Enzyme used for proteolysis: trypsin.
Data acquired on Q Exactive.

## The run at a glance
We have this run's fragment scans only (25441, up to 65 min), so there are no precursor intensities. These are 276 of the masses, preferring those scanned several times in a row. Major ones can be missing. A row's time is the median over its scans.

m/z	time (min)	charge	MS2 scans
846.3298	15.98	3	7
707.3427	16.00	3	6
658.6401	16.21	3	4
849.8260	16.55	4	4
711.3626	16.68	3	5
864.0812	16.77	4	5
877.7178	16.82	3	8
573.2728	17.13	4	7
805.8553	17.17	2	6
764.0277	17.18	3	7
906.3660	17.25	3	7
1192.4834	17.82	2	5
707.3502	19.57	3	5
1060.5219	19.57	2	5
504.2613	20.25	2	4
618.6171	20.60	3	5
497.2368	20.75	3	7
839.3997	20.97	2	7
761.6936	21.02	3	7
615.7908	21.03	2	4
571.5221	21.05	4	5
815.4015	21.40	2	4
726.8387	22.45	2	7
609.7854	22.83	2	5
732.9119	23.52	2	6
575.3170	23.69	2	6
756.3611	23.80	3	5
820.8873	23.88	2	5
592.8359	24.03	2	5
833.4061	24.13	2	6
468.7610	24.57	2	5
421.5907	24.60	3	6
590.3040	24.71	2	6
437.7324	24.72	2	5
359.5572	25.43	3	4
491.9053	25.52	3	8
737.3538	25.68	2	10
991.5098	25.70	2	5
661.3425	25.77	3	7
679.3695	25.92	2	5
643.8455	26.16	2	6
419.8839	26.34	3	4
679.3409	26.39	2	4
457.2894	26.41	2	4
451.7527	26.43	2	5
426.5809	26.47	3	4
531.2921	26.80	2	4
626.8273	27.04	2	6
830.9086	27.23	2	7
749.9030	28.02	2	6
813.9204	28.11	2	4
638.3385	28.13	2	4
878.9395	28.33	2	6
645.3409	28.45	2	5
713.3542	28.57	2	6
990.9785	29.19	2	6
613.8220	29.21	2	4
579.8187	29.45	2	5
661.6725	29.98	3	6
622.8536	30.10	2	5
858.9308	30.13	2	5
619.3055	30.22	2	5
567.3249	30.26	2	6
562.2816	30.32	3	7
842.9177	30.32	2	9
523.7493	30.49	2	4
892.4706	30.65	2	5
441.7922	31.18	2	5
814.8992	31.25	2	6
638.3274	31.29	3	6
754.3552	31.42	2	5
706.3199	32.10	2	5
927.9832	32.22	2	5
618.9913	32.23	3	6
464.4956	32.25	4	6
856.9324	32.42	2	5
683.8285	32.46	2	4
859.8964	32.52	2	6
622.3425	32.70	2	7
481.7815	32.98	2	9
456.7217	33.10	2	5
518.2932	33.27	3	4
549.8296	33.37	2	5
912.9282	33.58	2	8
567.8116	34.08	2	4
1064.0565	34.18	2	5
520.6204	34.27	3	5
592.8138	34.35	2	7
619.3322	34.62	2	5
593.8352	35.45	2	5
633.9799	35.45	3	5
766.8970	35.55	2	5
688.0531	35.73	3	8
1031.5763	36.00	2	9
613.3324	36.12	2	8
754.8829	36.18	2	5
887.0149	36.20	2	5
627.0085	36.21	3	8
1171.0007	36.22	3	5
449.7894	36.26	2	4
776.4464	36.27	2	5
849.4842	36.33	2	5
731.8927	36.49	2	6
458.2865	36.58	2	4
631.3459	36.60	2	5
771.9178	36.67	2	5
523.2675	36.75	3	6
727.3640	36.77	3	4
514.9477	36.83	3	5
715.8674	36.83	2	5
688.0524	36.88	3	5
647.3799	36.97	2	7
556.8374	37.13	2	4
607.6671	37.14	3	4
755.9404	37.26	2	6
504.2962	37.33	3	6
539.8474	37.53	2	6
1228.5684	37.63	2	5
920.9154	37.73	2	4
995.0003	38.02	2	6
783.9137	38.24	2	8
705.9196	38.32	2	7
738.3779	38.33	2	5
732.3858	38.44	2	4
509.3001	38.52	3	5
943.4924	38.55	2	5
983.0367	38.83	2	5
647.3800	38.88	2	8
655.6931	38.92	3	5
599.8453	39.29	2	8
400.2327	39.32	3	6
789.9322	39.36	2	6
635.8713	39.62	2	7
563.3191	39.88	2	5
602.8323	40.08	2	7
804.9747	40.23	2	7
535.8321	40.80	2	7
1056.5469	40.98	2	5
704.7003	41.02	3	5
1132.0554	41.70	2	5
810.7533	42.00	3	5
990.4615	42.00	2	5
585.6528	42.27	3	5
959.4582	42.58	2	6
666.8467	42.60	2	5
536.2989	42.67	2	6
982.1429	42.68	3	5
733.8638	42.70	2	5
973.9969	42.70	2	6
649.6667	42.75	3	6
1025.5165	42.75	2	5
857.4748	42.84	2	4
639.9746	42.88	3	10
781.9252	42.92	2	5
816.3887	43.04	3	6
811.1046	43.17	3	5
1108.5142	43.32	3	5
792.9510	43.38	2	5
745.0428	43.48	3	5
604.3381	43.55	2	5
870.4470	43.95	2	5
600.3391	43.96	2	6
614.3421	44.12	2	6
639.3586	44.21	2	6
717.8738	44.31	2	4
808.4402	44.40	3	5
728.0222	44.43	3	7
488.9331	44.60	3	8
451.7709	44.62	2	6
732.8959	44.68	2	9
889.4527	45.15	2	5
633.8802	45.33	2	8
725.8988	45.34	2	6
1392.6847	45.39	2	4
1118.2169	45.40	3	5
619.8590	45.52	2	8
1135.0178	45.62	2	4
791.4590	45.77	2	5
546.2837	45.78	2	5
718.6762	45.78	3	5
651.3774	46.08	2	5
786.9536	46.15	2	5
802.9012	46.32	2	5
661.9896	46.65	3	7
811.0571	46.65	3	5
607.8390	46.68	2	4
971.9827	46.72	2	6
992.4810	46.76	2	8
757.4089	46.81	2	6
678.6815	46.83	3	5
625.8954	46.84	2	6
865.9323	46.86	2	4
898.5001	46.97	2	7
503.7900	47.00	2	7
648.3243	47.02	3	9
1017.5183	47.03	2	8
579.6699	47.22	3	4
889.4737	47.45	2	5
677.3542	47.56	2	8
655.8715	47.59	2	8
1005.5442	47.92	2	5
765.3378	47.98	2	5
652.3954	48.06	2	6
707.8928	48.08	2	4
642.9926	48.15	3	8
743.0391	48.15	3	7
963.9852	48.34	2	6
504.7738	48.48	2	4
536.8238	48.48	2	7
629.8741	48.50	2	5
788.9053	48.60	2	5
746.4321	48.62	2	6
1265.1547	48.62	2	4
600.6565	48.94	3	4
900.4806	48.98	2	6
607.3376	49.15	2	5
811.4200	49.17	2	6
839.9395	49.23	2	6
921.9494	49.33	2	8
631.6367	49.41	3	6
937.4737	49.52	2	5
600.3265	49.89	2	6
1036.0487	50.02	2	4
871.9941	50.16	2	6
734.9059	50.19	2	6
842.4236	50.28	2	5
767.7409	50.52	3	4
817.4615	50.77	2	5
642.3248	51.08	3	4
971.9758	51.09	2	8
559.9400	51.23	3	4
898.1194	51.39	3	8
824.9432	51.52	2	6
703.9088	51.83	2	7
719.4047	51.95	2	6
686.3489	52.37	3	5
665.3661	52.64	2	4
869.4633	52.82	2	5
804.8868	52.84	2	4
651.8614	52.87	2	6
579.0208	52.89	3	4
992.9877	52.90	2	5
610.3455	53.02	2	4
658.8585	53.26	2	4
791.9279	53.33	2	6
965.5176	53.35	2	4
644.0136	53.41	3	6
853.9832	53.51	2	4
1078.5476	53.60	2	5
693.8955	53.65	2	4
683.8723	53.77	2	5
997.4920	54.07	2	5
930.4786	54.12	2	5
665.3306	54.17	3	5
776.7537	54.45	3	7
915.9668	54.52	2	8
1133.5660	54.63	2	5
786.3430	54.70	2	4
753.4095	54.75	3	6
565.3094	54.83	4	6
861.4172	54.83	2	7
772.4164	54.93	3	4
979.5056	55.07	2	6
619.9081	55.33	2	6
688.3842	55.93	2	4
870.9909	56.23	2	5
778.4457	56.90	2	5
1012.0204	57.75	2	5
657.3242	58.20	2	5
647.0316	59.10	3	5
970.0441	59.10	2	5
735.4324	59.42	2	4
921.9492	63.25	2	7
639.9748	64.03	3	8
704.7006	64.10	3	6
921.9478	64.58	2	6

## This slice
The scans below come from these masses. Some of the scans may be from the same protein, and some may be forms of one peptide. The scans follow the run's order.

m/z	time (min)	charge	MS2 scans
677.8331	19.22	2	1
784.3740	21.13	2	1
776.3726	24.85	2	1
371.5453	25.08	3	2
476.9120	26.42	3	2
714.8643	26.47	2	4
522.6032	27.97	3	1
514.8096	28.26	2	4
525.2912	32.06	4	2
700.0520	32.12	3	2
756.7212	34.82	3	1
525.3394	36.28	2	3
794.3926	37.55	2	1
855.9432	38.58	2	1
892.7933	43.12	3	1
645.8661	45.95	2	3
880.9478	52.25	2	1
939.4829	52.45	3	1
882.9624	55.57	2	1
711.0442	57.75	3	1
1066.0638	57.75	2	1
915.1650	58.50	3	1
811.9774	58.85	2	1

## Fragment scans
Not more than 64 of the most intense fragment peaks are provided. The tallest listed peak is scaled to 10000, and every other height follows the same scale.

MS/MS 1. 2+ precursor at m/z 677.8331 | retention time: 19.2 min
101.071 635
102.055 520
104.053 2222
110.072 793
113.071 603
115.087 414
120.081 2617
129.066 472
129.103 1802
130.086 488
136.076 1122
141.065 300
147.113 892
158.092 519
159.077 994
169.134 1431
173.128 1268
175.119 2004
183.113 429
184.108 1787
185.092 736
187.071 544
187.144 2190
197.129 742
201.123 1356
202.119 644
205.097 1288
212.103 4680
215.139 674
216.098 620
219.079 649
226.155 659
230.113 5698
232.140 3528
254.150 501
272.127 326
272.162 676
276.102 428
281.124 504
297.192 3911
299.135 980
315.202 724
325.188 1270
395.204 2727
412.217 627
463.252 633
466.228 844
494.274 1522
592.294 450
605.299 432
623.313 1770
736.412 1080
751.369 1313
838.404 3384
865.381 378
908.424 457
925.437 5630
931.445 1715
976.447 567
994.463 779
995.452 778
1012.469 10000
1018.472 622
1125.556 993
Assignment: AGTLSSSQEVYGR [99%]
Peak annotations: 175.119: y1; 232.140: y2; 395.204: y3; 494.274: y4; 623.313: y5; 751.369: y6; 838.404: y7; 925.437: y8; 1012.469: y9; 1125.556: y10; 129.066: b2; 230.113: b3; 158.092: y1-NH3; 605.299: y5-H2O; 994.463: y9-H2O; 212.103: b3-H2O; 325.188: b4-H2O; 412.217: b5-H2O; 101.071: a2; 202.119: a3; 141.065: int GT-H2O; 159.077: int GT; 173.128: int LS-CO; 183.113: int LS-H2O; 187.144: int TL-CO; 197.129: int TL-H2O; 201.123: int LS; 215.139: int TL; 216.098: int SQ; 254.150: int GTL-H2O; 272.162: int GTL; 102.055: imm E; 136.076: imm Y

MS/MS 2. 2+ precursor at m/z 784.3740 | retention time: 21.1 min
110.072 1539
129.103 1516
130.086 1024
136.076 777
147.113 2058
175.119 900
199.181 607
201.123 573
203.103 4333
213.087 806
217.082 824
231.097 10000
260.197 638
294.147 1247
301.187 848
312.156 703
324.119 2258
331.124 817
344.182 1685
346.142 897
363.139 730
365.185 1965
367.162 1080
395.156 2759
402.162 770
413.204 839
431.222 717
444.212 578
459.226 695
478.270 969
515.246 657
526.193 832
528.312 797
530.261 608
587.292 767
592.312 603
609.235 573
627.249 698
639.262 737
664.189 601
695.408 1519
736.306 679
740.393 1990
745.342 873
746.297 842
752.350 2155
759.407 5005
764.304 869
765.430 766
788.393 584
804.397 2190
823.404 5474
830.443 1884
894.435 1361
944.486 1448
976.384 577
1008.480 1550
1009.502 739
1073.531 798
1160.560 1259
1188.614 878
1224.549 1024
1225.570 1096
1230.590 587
Assignment: TELSENAPTM(+15.99)IAM(+15.99)K [99%]
Peak annotations: 147.113: y1; 294.147: y2; 365.185: y3; 478.270: y4; 823.404: y7; 894.435: y8; 1008.480: y9; 1224.549: y11; 231.097: b2; 344.182: b3; 745.342: b7; 129.103: y1-H2O; 130.086: y1-NH3; 301.187: y3-CH4SO; 759.407: y7-CH4SO; 830.443: y8-CH4SO; 944.486: y9-CH4SO; 1073.531: y10-CH4SO; 1160.560: y11-CH4SO; 213.087: b2-H2O; 413.204: b4-H2O; 203.103: a2; 201.123: int LS; 217.082: int SE; 331.124: int SEN; 346.142: int PTM(+15.99); 402.162: int SENA; 459.226: int PTM(+15.99)I; 530.261: int PTM(+15.99)IA

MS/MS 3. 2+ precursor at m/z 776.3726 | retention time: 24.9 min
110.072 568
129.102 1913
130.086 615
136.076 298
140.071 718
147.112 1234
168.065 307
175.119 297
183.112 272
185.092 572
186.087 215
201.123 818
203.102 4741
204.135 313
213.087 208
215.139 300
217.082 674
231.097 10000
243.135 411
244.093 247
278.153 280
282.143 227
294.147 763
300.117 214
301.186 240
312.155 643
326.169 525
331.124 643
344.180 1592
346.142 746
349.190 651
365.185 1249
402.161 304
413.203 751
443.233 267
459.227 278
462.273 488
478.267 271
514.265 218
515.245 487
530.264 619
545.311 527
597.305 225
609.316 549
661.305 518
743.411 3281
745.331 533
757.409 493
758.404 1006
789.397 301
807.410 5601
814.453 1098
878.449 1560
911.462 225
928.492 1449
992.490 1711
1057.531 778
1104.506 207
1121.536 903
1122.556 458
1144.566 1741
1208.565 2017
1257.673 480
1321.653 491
Relative to scan 2, the neutral mass is about 16.00 Da lighter. Recurring here: that scan's b2, b3, b7 and y1. Moved by the same mass: scan 2's y3 to 349.190, y4 to 462.273, y7 to 807.410, y8 to 878.449, y9 to 992.490.
Assignment: TELSENAPTM(+15.99)IAMK [65%] / TELSENAPTMIAM(+15.99)K [35%]
Peak annotations (top candidate): 147.112: y1; 278.153: y2; 349.190: y3; 462.273: y4; 609.316: y5; 807.410: y7; 878.449: y8; 992.490: y9; 1121.536: y10; 1208.565: y11; 1321.653: y12; 231.097: b2; 344.180: b3; 745.331: b7; 129.102: y1-H2O; 130.086: y1-NH3; 545.311: y5-CH4SO; 743.411: y7-CH4SO; 789.397: y7-H2O; 814.453: y8-CH4SO; 928.492: y9-CH4SO; 1057.531: y10-CH4SO; 1104.506: y10-NH3; 1144.566: y11-CH4SO; 213.087: b2-H2O; 326.169: b3-H2O; 413.203: b4-H2O; 203.102: a2; 183.112: int LS-H2O; 186.087: int NA; 201.123: int LS; 215.139: int EL-CO; 217.082: int SE; 243.135: int EL; 244.093: int EN; 331.124: int SEN; 346.142: int PTM(+15.99); 402.161: int SENA; 459.227: int PTM(+15.99)I; 530.264: int PTM(+15.99)IA; 661.305: int PTM(+15.99)IAM

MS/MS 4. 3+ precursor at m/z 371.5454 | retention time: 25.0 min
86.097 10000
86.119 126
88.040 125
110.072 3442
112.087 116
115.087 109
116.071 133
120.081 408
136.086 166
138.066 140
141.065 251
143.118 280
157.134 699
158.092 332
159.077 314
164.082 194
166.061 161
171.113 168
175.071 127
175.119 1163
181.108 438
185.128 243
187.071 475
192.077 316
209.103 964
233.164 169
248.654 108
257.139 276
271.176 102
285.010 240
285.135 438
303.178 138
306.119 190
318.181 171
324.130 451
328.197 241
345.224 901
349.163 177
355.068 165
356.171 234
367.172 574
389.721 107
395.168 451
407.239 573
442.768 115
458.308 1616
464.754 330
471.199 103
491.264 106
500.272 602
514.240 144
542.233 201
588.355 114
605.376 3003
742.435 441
Assignment: IADAHFIGIR [99%]
Peak annotations: 175.119: y1; 345.224: y3; 458.308: y4; 605.376: y5; 742.435: y6; 407.239: y7++; 464.754: y8++; 500.272: y9++; 185.128: b2; 158.092: y1-NH3; 271.176: y2-NH3; 328.197: y3-NH3; 588.355: y5-NH3; 491.264: y9-H2O++; 157.134: a2; 143.118: int IG-CO; 159.077: int AD-CO; 171.113: int IG; 181.108: int AH-CO; 187.071: int AD; 209.103: int AH; 257.139: int HF-CO; 285.135: int HF; 318.181: int FIG; 324.130: int DAH; 356.171: int AHF; 395.168: int ADAH; 471.199: int DAHF; 86.097: imm L/I; 88.040: imm D; 110.072: imm H; 112.087: imm R-NH3; 120.081: imm F

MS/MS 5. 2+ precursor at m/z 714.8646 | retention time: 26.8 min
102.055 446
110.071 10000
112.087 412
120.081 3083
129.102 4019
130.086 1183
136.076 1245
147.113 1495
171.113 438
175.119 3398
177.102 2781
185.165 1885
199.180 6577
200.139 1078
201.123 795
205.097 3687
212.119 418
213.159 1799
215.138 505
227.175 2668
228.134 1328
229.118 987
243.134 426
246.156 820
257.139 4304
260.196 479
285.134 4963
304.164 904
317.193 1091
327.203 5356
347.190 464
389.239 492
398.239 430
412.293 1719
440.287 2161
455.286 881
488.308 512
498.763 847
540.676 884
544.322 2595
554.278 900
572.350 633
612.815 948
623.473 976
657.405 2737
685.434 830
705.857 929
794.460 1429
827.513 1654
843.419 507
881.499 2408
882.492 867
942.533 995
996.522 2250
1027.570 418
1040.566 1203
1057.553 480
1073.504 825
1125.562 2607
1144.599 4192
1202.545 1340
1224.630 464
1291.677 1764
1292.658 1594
Assignment: HFSDDAAIVGGIAR [99%]
Peak annotations: 175.119: y1; 246.156: y2; 572.350: y6; 685.434: y7; 827.513: y9; 942.533: y10; 1057.553: y11; 1144.599: y12; 1291.677: y13; 285.134: b2; 257.139: a2; 705.857: parent-H2O++; 228.134: int GGI; 327.203: int IVGG; 110.071: imm H; 112.087: imm R-NH3; 120.081: imm F

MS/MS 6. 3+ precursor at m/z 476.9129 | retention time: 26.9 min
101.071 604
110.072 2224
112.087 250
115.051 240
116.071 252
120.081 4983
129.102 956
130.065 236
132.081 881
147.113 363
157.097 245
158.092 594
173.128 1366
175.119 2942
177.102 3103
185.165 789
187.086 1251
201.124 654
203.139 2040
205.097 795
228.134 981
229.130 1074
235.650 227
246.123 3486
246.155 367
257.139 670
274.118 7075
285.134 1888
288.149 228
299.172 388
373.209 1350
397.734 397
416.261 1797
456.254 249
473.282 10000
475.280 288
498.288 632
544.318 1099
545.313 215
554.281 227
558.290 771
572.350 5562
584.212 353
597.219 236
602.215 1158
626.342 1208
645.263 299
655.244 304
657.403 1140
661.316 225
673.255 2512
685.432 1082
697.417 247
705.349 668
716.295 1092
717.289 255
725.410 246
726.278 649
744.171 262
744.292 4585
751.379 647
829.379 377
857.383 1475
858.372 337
The same neutral mass as scan 5, at another charge and at about the same time. The peaks in common include scan 5's b2, y1, y2, y6 and y7.
Assignment: HFSDDAAIVGGIAR [99%]
Peak annotations: 175.119: y1; 246.155: y2; 416.261: y4; 473.282: y5; 572.350: y6; 685.432: y7; 285.134: b2; 602.215: b5; 673.255: b6; 744.292: b7; 857.383: b8; 158.092: y1-NH3; 229.130: y2-NH3; 456.254: y5-NH3; 584.212: b5-H2O; 655.244: b6-H2O; 726.278: b7-H2O; 257.139: a2; 645.263: a6; 716.295: a7; 829.379: a8; 115.051: int GG; 129.102: int VG-CO; 157.097: int VG; 228.134: int GGI; 299.172: int GGIA; 110.072: imm H; 112.087: imm R-NH3; 120.081: imm F

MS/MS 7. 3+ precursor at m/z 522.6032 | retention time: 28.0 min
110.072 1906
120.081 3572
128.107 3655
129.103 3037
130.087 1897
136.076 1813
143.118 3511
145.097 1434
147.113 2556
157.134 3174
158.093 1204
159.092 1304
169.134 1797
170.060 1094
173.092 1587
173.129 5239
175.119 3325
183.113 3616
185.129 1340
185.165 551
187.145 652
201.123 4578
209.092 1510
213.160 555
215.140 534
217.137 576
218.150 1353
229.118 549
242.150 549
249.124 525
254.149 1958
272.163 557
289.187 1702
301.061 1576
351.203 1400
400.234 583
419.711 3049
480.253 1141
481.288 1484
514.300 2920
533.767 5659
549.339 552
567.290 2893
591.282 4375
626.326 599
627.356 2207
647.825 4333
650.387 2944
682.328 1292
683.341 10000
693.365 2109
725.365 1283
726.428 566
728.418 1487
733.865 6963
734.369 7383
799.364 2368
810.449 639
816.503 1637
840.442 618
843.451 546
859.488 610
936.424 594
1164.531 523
Assignment: VTAIDLDRDSFTGR [99%]
Peak annotations: 175.119: y1; 480.253: y4; 567.290: y5; 419.711: y7++; 533.767: y9++; 591.282: y10++; 647.825: y11++; 683.341: y12++; 733.865: y13++; 201.123: b2; 272.163: b3; 158.093: y1-NH3; 936.424: y8-NH3; 1164.531: y10-NH3; 183.113: b2-H2O; 254.149: b3-H2O; 173.129: a2; 145.097: int TA-CO; 157.134: int AI-CO; 173.092: int TA; 185.129: int AI; 229.118: int ID; 249.124: int FT; 120.081: imm F; 734.369: y13++ isotope

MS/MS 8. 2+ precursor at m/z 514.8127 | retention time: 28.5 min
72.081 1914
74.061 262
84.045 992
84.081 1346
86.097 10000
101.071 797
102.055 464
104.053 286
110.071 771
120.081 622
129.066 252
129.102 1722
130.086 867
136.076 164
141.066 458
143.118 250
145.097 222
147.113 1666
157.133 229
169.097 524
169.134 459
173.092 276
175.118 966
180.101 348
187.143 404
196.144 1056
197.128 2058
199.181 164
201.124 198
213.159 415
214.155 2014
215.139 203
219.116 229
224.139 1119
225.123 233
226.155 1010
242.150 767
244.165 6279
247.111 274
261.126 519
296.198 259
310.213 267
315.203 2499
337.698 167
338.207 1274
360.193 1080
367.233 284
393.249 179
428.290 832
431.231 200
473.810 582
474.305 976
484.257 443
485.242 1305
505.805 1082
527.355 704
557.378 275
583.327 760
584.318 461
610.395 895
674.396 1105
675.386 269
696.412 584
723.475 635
Assignment: QLIM(+15.99)VIAPK [99%]
Peak annotations: 147.113: y1; 244.165: y2; 315.203: y3; 428.290: y4; 527.355: y5; 674.396: y6; 337.698: y6++; 242.150: b2; 129.102: y1-H2O; 130.086: y1-NH3; 226.155: y2-H2O; 610.395: y6-CH4SO; 723.475: y7-CH4SO; 224.139: b2-H2O; 225.123: b2-NH3; 338.207: b3-NH3; 484.257: b4-H2O; 485.242: b4-NH3; 583.327: b5-H2O; 696.412: b6-H2O; 101.071: a1; 214.155: a2; 505.805: parent-H2O++; 169.097: int AP; 213.159: int VI; 219.116: int M(+15.99)V-CO; 247.111: int M(+15.99)V; 261.126: int IM(+15.99); 360.193: int IM(+15.99)V; 431.231: int M(+15.99)VIA; 72.081: imm V; 84.045: imm Q-NH3; 84.081: imm K-NH3; 86.097: imm L/I; 104.053: imm M

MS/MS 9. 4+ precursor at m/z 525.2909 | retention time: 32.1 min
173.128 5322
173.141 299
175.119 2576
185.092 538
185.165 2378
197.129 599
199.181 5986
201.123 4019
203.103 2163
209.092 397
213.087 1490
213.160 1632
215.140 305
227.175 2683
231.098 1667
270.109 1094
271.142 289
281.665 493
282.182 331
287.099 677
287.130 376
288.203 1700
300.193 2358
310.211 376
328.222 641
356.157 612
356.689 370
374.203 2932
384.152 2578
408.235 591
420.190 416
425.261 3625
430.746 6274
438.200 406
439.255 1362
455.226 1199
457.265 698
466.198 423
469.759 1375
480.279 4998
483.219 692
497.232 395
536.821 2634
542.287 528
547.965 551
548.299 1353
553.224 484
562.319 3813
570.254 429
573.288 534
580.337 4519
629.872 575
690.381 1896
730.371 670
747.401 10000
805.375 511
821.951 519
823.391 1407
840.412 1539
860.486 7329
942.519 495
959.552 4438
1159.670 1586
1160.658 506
Assignment: LLTEPDGNVSIVLGQHHIR [99%]
Peak annotations: 175.119: y1; 288.203: y2; 425.261: y3; 562.319: y4; 281.665: y4++; 690.381: y5; 747.401: y6; 374.203: y6++; 860.486: y7; 430.746: y7++; 959.552: y8; 480.279: y8++; 536.821: y9++; 1159.670: y10; 580.337: y10++; 629.872: y11++; 547.965: y15+++; 227.175: b2; 328.222: b3; 457.265: b4; 840.412: b8; 408.235: y3-NH3; 730.371: y6-NH3; 942.519: y8-NH3; 310.211: b3-H2O; 439.255: b4-H2O; 199.181: a2; 173.128: int SI-CO; 185.092: int PD-CO; 185.165: int IV-CO; 197.129: int LT-H2O; 201.123: int SI; 203.103: int TE-CO; 213.087: int PD; 213.160: int IV; 215.140: int LT; 231.098: int TE; 270.109: int PDG; 271.142: int GNV; 282.182: int VSI-H2O; 287.099: int DGN; 300.193: int VSI; 384.152: int PDGN; 483.219: int PDGNV; 570.254: int PDGNVS

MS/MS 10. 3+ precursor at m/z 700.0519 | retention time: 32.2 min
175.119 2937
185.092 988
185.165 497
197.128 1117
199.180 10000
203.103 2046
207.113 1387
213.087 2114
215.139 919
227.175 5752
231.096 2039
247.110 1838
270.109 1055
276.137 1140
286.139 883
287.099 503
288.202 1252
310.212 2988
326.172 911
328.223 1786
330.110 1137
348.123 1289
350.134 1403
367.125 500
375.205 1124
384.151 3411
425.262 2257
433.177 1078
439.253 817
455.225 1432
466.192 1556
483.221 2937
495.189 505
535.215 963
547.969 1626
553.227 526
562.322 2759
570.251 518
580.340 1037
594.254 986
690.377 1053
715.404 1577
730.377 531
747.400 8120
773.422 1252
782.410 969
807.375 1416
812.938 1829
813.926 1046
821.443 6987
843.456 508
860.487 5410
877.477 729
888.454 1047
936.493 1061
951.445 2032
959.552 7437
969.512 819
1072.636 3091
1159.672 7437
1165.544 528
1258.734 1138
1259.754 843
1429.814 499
Same neutral mass as scan 9, in a different charge state and at about the same time. Shared peaks include scan 9's y3, y4, y5, y6, y7, y8, y10 and y10++.
Assignment: LLTEPDGNVSIVLGQHHIR [99%]
Peak annotations: 175.119: y1; 288.202: y2; 425.262: y3; 562.322: y4; 690.377: y5; 747.400: y6; 860.487: y7; 959.552: y8; 1072.636: y9; 1159.672: y10; 580.340: y10++; 1258.734: y11; 1429.814: y13; 715.404: y13++; 821.443: y15++; 936.493: y17++; 227.175: b2; 328.223: b3; 730.377: y6-NH3; 843.456: y7-NH3; 812.938: y15-NH3++; 310.212: b3-H2O; 439.253: b4-H2O; 199.180: a2; 185.092: int PD-CO; 197.128: int LT-H2O; 203.103: int TE-CO; 213.087: int PD; 215.139: int LT; 231.096: int TE; 270.109: int PDG; 287.099: int DGN; 384.151: int PDGN; 483.221: int PDGNV; 570.251: int PDGNVS

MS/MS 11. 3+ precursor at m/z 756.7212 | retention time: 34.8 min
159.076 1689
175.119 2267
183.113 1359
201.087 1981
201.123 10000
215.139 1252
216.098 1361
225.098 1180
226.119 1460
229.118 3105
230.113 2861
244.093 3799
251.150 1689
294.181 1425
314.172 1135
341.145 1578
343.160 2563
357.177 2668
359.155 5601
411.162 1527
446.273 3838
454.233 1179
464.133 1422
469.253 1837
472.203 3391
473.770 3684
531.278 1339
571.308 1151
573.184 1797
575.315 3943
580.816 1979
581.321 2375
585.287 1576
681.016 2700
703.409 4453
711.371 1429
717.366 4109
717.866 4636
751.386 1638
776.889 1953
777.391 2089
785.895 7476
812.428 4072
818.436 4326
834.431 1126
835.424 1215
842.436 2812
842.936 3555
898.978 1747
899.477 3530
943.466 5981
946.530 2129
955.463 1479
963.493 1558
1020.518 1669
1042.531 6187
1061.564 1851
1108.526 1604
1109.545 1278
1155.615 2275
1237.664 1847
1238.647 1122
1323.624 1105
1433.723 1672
Assignment: DLNELLHSADVDKDKEALSR [99%]
Peak annotations: 175.119: y1; 446.273: y4; 575.315: y5; 703.409: y6; 818.436: y7; 946.530: y8; 473.770: y8++; 1061.564: y9; 531.278: y9++; 580.816: y10++; 1433.723: y13; 717.366: y13++; 785.895: y14++; 842.436: y15++; 898.978: y16++; 963.493: y17++; 1020.518: y18++; 229.118: b2; 343.160: b3; 472.203: b4; 585.287: b5; 835.424: b7; 1108.526: b10; 776.889: y14-H2O++; 201.123: a2; 159.076: int SA; 201.087: int EA; 216.098: int NE-CO; 225.098: int HS; 244.093: int NE; 251.150: int LH; 314.172: int EAL; 357.177: int LNE; 359.155: int DKD; 411.162: int HSAD; 581.321: y10++ isotope; 717.866: y13++ isotope; 777.391: y14-H2O++ isotope; 842.936: y15++ isotope; 899.477: y16++ isotope

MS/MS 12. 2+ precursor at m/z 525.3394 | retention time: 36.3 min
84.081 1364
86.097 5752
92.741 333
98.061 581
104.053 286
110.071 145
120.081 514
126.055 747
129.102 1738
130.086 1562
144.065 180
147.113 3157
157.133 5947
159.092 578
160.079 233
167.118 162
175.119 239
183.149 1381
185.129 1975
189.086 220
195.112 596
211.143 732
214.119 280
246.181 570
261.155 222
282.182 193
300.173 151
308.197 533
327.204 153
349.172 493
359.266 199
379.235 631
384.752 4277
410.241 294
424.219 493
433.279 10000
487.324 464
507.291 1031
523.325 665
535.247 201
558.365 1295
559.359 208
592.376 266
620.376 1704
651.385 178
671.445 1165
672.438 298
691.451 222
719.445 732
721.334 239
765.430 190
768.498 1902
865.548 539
Assignment: AIPPLAGALVK [99%]
Peak annotations: 147.113: y1; 246.181: y2; 359.266: y3; 487.324: y5; 558.365: y6; 671.445: y7; 768.498: y8; 384.752: y8++; 865.548: y9; 433.279: y9++; 185.129: b2; 282.182: b3; 379.235: b4; 620.376: b7; 129.102: y1-H2O; 130.086: y1-NH3; 167.118: b2-H2O; 157.133: a2; 183.149: int IP-CO; 195.112: int PP; 211.143: int IP; 308.197: int IPP; 410.241: int PLAGA; 507.291: int PPLAGA; 523.325: int PLAGAL; 84.081: imm K-NH3; 86.097: imm L/I

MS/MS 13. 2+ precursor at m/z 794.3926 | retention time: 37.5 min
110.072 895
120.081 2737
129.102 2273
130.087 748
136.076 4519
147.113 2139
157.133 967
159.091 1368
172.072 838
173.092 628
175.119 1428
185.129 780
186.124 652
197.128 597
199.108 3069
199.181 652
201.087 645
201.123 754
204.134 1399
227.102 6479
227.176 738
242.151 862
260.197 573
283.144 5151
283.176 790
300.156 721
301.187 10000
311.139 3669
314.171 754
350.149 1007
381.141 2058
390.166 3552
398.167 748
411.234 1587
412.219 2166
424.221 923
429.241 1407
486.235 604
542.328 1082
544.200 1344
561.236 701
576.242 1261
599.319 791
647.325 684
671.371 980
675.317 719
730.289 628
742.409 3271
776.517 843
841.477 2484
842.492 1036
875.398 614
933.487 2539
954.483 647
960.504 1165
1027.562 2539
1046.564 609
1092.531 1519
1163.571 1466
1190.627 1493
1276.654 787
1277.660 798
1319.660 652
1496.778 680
Assignment: GNPEYWVAEIQPGK [99%]
Peak annotations: 147.113: y1; 204.134: y2; 301.187: y3; 429.241: y4; 542.328: y5; 671.371: y6; 742.409: y7; 841.477: y8; 1027.562: y9; 1190.627: y10; 1319.660: y11; 172.072: b2; 398.167: b4; 561.236: b5; 129.102: y1-H2O; 130.087: y1-NH3; 186.124: y2-H2O; 283.176: y3-H2O; 411.234: y4-H2O; 412.219: y4-NH3; 381.141: b4-NH3; 544.200: b5-NH3; 730.289: b6-NH3; 173.092: int AE-CO; 199.108: int PE-CO; 201.087: int AE; 227.102: int PE; 242.151: int IQ; 300.156: int VAE; 314.171: int AEI; 350.149: int YW; 390.166: int PEY; 486.235: int WVAE; 576.242: int PEYW; 675.317: int PEYWV; 136.076: imm Y; 159.091: imm W

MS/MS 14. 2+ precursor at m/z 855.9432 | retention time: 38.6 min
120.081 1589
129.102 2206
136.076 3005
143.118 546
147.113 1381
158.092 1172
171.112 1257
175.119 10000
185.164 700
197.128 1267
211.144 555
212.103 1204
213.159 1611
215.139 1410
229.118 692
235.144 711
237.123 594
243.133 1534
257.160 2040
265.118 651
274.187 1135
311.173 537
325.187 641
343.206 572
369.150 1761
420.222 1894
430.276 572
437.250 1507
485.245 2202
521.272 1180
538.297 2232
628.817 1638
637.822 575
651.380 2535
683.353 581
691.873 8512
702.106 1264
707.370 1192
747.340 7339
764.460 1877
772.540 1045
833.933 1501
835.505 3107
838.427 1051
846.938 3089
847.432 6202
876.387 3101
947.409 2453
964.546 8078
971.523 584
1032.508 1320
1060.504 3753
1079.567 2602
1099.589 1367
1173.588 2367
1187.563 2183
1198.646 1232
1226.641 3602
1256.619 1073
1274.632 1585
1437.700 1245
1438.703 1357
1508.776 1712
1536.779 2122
Assignment: VGGDRFDEAIITYVR [99%]
Peak annotations: 175.119: y1; 274.187: y2; 437.250: y3; 538.297: y4; 651.380: y5; 764.460: y6; 835.505: y7; 964.546: y8; 1079.567: y9; 1226.641: y10; 691.873: y11++; 485.245: b5; 747.340: b7; 876.387: b8; 1060.504: b10; 1173.588: b11; 1274.632: b12; 637.822: b12++; 1437.700: b13; 1536.779: b14; 158.092: y1-NH3; 257.160: y2-NH3; 420.222: y3-NH3; 521.272: y4-NH3; 683.353: y11-NH3++; 1256.619: b12-H2O; 628.817: b12-H2O++; 129.102: a2; 1032.508: a10; 1508.776: a14; 846.938: parent-H2O++; 847.432: parent-NH3++; 197.128: int IT-H2O; 215.139: int IT; 237.123: int TY-CO; 265.118: int TY; 120.081: imm F; 136.076: imm Y; 1438.703: b13 isotope
Probable co-eluting peptide: GLTLEVQQQLGDGVVR (2+), giving 171.112: b2; 430.276: y4; 971.523: y9; 1099.589: y10; 1198.646: y11

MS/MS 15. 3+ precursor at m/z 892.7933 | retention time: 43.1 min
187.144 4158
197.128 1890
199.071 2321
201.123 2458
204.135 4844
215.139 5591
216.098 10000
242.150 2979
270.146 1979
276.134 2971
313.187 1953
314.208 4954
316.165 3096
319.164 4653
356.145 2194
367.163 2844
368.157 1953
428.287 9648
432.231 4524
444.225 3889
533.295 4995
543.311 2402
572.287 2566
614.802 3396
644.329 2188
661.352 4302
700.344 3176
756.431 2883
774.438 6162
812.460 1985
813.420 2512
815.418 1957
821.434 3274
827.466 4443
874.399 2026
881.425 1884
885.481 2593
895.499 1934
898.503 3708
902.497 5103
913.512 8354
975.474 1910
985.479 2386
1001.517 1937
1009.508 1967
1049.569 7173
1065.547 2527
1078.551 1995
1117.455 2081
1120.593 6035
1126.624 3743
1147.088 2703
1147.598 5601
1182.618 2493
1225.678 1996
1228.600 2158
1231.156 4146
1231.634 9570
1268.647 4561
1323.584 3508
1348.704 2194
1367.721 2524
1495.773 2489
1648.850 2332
Assignment: TNPAFQQQLGDKDLAFQLQTLDGK [99%]
Peak annotations: 204.135: y2; 319.164: y3; 533.295: y5; 661.352: y6; 774.438: y7; 902.497: y8; 1049.569: y9; 1120.593: y10; 1348.704: y12; 1648.850: y15; 1147.088: y20++; 1182.618: y21++; 1231.156: y22++; 216.098: b2; 644.329: y6-NH3; 756.431: y7-H2O; 885.481: y8-NH3; 199.071: b2-NH3; 367.163: b4-NH3; 1228.600: b22-NH3++; 316.165: int PAF; 444.225: int PAFQ; 572.287: int PAFQQ; 700.344: int PAFQQQ; 1147.598: y20++ isotope

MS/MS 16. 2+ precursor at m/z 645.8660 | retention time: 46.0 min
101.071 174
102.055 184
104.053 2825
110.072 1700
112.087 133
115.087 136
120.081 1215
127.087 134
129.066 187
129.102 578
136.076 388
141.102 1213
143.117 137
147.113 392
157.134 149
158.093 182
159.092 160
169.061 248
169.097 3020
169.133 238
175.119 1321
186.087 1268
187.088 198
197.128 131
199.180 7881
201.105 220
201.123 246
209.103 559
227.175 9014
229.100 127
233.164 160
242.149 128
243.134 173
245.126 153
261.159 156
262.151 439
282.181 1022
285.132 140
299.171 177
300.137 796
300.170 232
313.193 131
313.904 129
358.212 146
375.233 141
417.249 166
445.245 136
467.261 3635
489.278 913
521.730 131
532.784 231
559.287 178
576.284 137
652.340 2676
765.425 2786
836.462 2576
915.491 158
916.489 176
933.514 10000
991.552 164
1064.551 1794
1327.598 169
Assignment: LLMPALYNLSR [99%]
Peak annotations: 175.119: y1; 262.151: y2; 375.233: y3; 489.278: y4; 652.340: y5; 765.425: y6; 836.462: y7; 933.514: y8; 467.261: y8++; 1064.551: y9; 532.784: y9++; 227.175: b2; 358.212: b3; 916.489: b8; 158.093: y1-NH3; 245.126: y2-NH3; 199.180: a2; 141.102: int PA-CO; 169.097: int PA; 201.105: int MP-CO; 201.123: int LS; 229.100: int MP; 282.181: int PAL; 300.137: int MPA; 445.245: int PALY; 559.287: int PALYN; 104.053: imm M; 112.087: imm R-NH3; 136.076: imm Y

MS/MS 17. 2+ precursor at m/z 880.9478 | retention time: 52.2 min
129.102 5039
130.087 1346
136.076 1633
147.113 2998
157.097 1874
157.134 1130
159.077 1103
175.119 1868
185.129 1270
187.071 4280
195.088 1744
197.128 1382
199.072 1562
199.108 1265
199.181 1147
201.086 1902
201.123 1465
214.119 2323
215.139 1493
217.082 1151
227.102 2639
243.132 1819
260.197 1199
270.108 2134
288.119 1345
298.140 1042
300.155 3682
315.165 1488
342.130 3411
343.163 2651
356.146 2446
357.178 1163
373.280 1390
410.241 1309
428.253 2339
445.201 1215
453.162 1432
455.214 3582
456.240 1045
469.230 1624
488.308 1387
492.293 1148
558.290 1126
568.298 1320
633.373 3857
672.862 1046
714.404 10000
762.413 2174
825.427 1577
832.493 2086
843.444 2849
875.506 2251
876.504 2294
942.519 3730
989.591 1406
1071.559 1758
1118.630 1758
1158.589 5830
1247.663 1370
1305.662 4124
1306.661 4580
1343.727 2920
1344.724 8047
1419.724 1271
Assignment: GVGELFSEVEPEDLIK [99%]
Peak annotations: 147.113: y1; 260.197: y2; 373.280: y3; 488.308: y4; 714.404: y6; 843.444: y7; 942.519: y8; 1071.559: y9; 1158.589: y10; 1305.662: y11; 157.097: b2; 214.119: b3; 343.163: b4; 456.240: b5; 130.087: y1-NH3; 825.427: y7-H2O; 129.102: a2; 315.165: a4; 428.253: a5; 300.155: int GEL; 342.130: int PED; 356.146: int EPE; 455.214: int EVEP; 568.298: int PEDLI; 1306.661: y11 isotope

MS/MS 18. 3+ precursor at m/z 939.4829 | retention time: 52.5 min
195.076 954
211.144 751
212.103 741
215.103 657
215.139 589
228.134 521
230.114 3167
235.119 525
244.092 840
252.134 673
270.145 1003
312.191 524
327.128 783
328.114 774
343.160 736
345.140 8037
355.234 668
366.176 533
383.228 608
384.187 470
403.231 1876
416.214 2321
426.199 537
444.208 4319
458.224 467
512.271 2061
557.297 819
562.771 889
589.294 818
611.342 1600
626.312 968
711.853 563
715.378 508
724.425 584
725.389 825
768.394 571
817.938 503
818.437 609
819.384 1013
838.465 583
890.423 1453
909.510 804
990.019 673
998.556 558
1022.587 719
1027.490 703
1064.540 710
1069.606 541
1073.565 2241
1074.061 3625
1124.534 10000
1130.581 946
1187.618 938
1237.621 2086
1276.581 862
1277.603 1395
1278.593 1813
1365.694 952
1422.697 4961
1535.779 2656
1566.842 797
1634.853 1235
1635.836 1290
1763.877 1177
Assignment: TQDVINPATLEVLGQLPHATEADLDR [99%]
Peak annotations: 403.231: y3; 589.294: y5; 819.384: y7; 890.423: y8; 1027.490: y9; 1124.534: y10; 562.771: y10++; 1237.621: y11; 1422.697: y13; 711.853: y13++; 1535.779: y14; 1634.853: y15; 817.938: y15++; 1763.877: y16; 1073.565: y20++; 1130.581: y21++; 230.114: b2; 345.140: b3; 444.208: b4; 557.297: b5; 768.394: b7; 212.103: b2-H2O; 327.128: b3-H2O; 328.114: b3-NH3; 426.199: b4-H2O; 416.214: a4; 211.144: int LP; 215.103: int DV; 215.139: int TL; 228.134: int IN; 235.119: int PH; 244.092: int QD; 252.134: int PAT-H2O; 270.145: int PAT; 343.160: int QDV; 383.228: int PATL; 384.187: int NPAT; 512.271: int PATLE; 611.342: int PATLEV; 818.437: y15++ isotope; 1074.061: y20++ isotope

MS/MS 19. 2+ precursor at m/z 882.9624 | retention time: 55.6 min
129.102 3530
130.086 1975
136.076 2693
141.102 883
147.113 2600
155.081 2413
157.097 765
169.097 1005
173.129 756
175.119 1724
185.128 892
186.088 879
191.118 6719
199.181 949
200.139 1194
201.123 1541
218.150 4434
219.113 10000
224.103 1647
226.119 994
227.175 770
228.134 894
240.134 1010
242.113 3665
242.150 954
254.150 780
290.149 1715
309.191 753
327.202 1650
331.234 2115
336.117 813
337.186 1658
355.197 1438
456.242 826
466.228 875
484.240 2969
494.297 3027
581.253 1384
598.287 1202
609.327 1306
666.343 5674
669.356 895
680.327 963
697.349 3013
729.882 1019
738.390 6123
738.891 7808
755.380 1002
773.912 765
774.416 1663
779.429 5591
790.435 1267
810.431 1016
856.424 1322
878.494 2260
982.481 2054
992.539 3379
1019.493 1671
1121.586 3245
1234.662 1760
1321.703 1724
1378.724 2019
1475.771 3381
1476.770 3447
Assignment: AFAPGSLENVLGDYLAK [99%]
Peak annotations: 147.113: y1; 218.150: y2; 331.234: y3; 494.297: y4; 609.327: y5; 666.343: y6; 779.429: y7; 878.494: y8; 992.539: y9; 1121.586: y10; 1234.662: y11; 1321.703: y12; 1378.724: y13; 1475.771: y14; 738.390: y14++; 773.912: y15++; 219.113: b2; 290.149: b3; 129.102: y1-H2O; 130.086: y1-NH3; 200.139: y2-H2O; 201.123: y2-NH3; 729.882: y14-NH3++; 191.118: a2; 141.102: int AP-CO; 155.081: int PG; 169.097: int AP; 185.128: int LA; 224.103: int PGS-H2O; 226.119: int APG; 242.113: int PGS; 327.202: int NVL; 336.117: int GDY; 355.197: int PGSL; 456.242: int LENV; 484.240: int PGSLE; 136.076: imm Y; 738.891: y14++ isotope; 1476.770: y14 isotope

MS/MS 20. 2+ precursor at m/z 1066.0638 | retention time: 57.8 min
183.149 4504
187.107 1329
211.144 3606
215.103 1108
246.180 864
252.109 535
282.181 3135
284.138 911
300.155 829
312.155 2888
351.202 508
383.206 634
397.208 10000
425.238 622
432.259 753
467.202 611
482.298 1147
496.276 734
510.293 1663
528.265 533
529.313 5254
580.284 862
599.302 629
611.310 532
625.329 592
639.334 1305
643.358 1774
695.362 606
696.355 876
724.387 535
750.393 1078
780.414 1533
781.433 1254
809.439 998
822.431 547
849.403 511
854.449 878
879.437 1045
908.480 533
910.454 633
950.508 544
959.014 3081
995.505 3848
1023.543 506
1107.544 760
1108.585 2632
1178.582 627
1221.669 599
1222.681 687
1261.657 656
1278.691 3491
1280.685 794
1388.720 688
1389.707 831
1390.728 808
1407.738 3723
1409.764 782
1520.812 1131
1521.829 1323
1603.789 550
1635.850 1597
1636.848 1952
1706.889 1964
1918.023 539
Assignment: DVPIADIEGLISQHNPWVK [99%]
Peak annotations: 246.180: y2; 432.259: y3; 529.313: y4; 643.358: y5; 780.414: y6; 908.480: y7; 995.505: y8; 1108.585: y9; 1221.669: y10; 1278.691: y11; 1407.738: y12; 1520.812: y13; 1635.850: y14; 1706.889: y15; 959.014: y17++; 215.103: b2; 312.155: b3; 425.238: b4; 496.276: b5; 611.310: b6; 724.387: b7; 910.454: b9; 1023.543: b10; 1261.657: y11-NH3; 1389.707: y12-H2O; 1390.728: y12-NH3; 695.362: y12-H2O++; 950.508: y17-NH3++; 187.107: a2; 183.149: int PI-CO; 211.144: int PI; 252.109: int HN; 282.181: int PIA; 284.138: int PW; 300.155: int IAD; 383.206: int PWV; 397.208: int PIAD; 467.202: int SQHN; 510.293: int PIADI; 639.334: int PIADIE; 1222.681: y10 isotope; 1636.848: y14 isotope

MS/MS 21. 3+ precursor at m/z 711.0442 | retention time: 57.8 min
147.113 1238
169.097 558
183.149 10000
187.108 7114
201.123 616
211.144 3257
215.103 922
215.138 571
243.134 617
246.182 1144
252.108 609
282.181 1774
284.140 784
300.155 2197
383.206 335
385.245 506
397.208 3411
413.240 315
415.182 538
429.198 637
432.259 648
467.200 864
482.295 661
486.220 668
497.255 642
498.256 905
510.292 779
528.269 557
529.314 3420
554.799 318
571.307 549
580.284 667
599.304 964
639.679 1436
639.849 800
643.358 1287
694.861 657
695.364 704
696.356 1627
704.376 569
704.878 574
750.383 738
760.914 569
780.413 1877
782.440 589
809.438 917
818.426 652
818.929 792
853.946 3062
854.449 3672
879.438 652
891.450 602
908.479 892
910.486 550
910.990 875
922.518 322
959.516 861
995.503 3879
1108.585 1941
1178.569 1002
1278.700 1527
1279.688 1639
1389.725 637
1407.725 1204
Same neutral mass as scan 20, at another charge and at about the same time. Recurring here: that scan's y4, y5, y6, y7, y8, y9, y11 and y12.
Assignment: DVPIADIEGLISQHNPWVK [99%]
Peak annotations: 147.113: y1; 246.182: y2; 432.259: y3; 529.314: y4; 643.358: y5; 780.413: y6; 908.479: y7; 995.503: y8; 498.256: y8++; 1108.585: y9; 554.799: y9++; 1278.700: y11; 639.849: y11++; 1407.725: y12; 704.376: y12++; 760.914: y13++; 818.426: y14++; 853.946: y15++; 910.486: y16++; 639.679: y17+++; 215.103: b2; 891.450: y7-NH3; 1389.725: y12-H2O; 695.364: y12-H2O++; 187.108: a2; 183.149: int PI-CO; 201.123: int IS; 211.144: int PI; 215.138: int IE-CO; 243.134: int IE; 252.108: int HN; 282.181: int PIA; 284.140: int PW; 300.155: int IAD; 383.206: int PWV; 397.208: int PIAD; 413.240: int IADI; 415.182: int DIEG; 429.198: int ADIE; 467.200: int SQHN; 510.292: int PIADI; 704.878: y12++ isotope; 818.929: y14++ isotope; 854.449: y15++ isotope; 910.990: y16++ isotope

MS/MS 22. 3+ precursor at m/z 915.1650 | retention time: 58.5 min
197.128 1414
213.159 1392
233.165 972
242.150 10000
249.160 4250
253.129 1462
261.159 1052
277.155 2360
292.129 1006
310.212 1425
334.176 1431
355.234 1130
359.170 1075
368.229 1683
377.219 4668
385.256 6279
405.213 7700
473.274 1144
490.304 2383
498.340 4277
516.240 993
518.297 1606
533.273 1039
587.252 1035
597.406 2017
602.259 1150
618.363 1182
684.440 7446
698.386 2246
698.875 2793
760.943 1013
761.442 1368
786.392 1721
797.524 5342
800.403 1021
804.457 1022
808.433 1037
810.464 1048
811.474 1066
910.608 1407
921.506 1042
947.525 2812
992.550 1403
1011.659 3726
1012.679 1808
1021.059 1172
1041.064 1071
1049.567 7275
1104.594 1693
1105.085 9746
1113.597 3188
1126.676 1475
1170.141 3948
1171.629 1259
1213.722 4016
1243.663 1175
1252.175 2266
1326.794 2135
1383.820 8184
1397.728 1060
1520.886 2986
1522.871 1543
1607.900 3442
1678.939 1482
Assignment: AGIYIQGFSQASHGLSDTLLSVLPIR [99%]
Peak annotations: 385.256: y3; 498.340: y4; 597.406: y5; 684.440: y6; 797.524: y7; 910.608: y8; 1011.659: y9; 1126.676: y10; 1213.722: y11; 1326.794: y12; 1383.820: y13; 1520.886: y14; 760.943: y14++; 1607.900: y15; 804.457: y15++; 1678.939: y16; 947.525: y18++; 1021.059: y19++; 1049.567: y20++; 1113.597: y21++; 1170.141: y22++; 242.150: b3; 405.213: b4; 518.297: b5; 368.229: y3-NH3; 1041.064: y20-NH3++; 1104.594: y21-H2O++; 1105.085: y21-NH3++; 800.403: b16-H2O++; 377.219: a4; 490.304: a5; 213.159: int VL; 249.160: int IY-CO; 277.155: int IY; 292.129: int GFS; 310.212: int VLP; 334.176: int GIY; 761.442: y14++ isotope

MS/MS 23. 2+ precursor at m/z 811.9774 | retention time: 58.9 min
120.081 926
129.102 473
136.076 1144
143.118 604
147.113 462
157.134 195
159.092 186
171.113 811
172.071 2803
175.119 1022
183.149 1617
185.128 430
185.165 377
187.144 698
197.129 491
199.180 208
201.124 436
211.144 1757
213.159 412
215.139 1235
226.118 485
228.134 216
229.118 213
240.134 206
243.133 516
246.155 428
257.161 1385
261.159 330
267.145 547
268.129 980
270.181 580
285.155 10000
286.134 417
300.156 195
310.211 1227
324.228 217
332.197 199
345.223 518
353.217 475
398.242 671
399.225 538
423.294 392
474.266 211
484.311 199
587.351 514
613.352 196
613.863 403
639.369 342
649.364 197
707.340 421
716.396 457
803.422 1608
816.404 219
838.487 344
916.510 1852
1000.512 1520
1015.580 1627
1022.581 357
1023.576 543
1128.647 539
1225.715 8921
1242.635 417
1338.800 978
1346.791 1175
Assignment: NGLLPIVLSELEVAR [99%]
Peak annotations: 175.119: y1; 246.155: y2; 345.223: y3; 474.266: y4; 587.351: y5; 716.396: y6; 803.422: y7; 916.510: y8; 1015.580: y9; 1225.715: y11; 1338.800: y12; 172.071: b2; 285.155: b3; 398.242: b4; 267.145: b3-H2O; 268.129: b3-NH3; 257.161: a3; 143.118: int GL-CO; 171.113: int GL; 183.149: int LP-CO; 185.165: int IV-CO; 201.124: int LS; 211.144: int LP; 213.159: int IV; 215.139: int EL-CO; 229.118: int EV; 243.133: int EL; 300.156: int EVA; 310.211: int PIV; 324.228: int LLP; 423.294: int LPIV; 639.369: int PIVLSE

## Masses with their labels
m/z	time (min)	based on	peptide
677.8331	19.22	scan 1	AGTLSSSQEVYGR
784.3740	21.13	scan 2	TELSENAPTM(+15.99)IAM(+15.99)K
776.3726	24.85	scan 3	TELSENAPTM(+15.99)IAMK (site uncertain)
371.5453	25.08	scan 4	IADAHFIGIR
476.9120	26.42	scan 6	HFSDDAAIVGGIAR
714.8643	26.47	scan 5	HFSDDAAIVGGIAR
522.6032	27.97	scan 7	VTAIDLDRDSFTGR
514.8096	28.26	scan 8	QLIM(+15.99)VIAPK
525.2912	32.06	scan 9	LLTEPDGNVSIVLGQHHIR
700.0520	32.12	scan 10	LLTEPDGNVSIVLGQHHIR
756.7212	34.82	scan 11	DLNELLHSADVDKDKEALSR
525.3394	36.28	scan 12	AIPPLAGALVK
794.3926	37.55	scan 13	GNPEYWVAEIQPGK
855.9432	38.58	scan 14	VGGDRFDEAIITYVR
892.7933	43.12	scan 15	TNPAFQQQLGDKDLAFQLQTLDGK
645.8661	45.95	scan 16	LLMPALYNLSR
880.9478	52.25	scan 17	GVGELFSEVEPEDLIK
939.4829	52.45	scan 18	TQDVINPATLEVLGQLPHATEADLDR
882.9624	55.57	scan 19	AFAPGSLENVLGDYLAK
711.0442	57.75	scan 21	DVPIADIEGLISQHNPWVK
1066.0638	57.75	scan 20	DVPIADIEGLISQHNPWVK
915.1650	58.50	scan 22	AGIYIQGFSQASHGLSDTLLSVLPIR
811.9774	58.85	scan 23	NGLLPIVLSELEVAR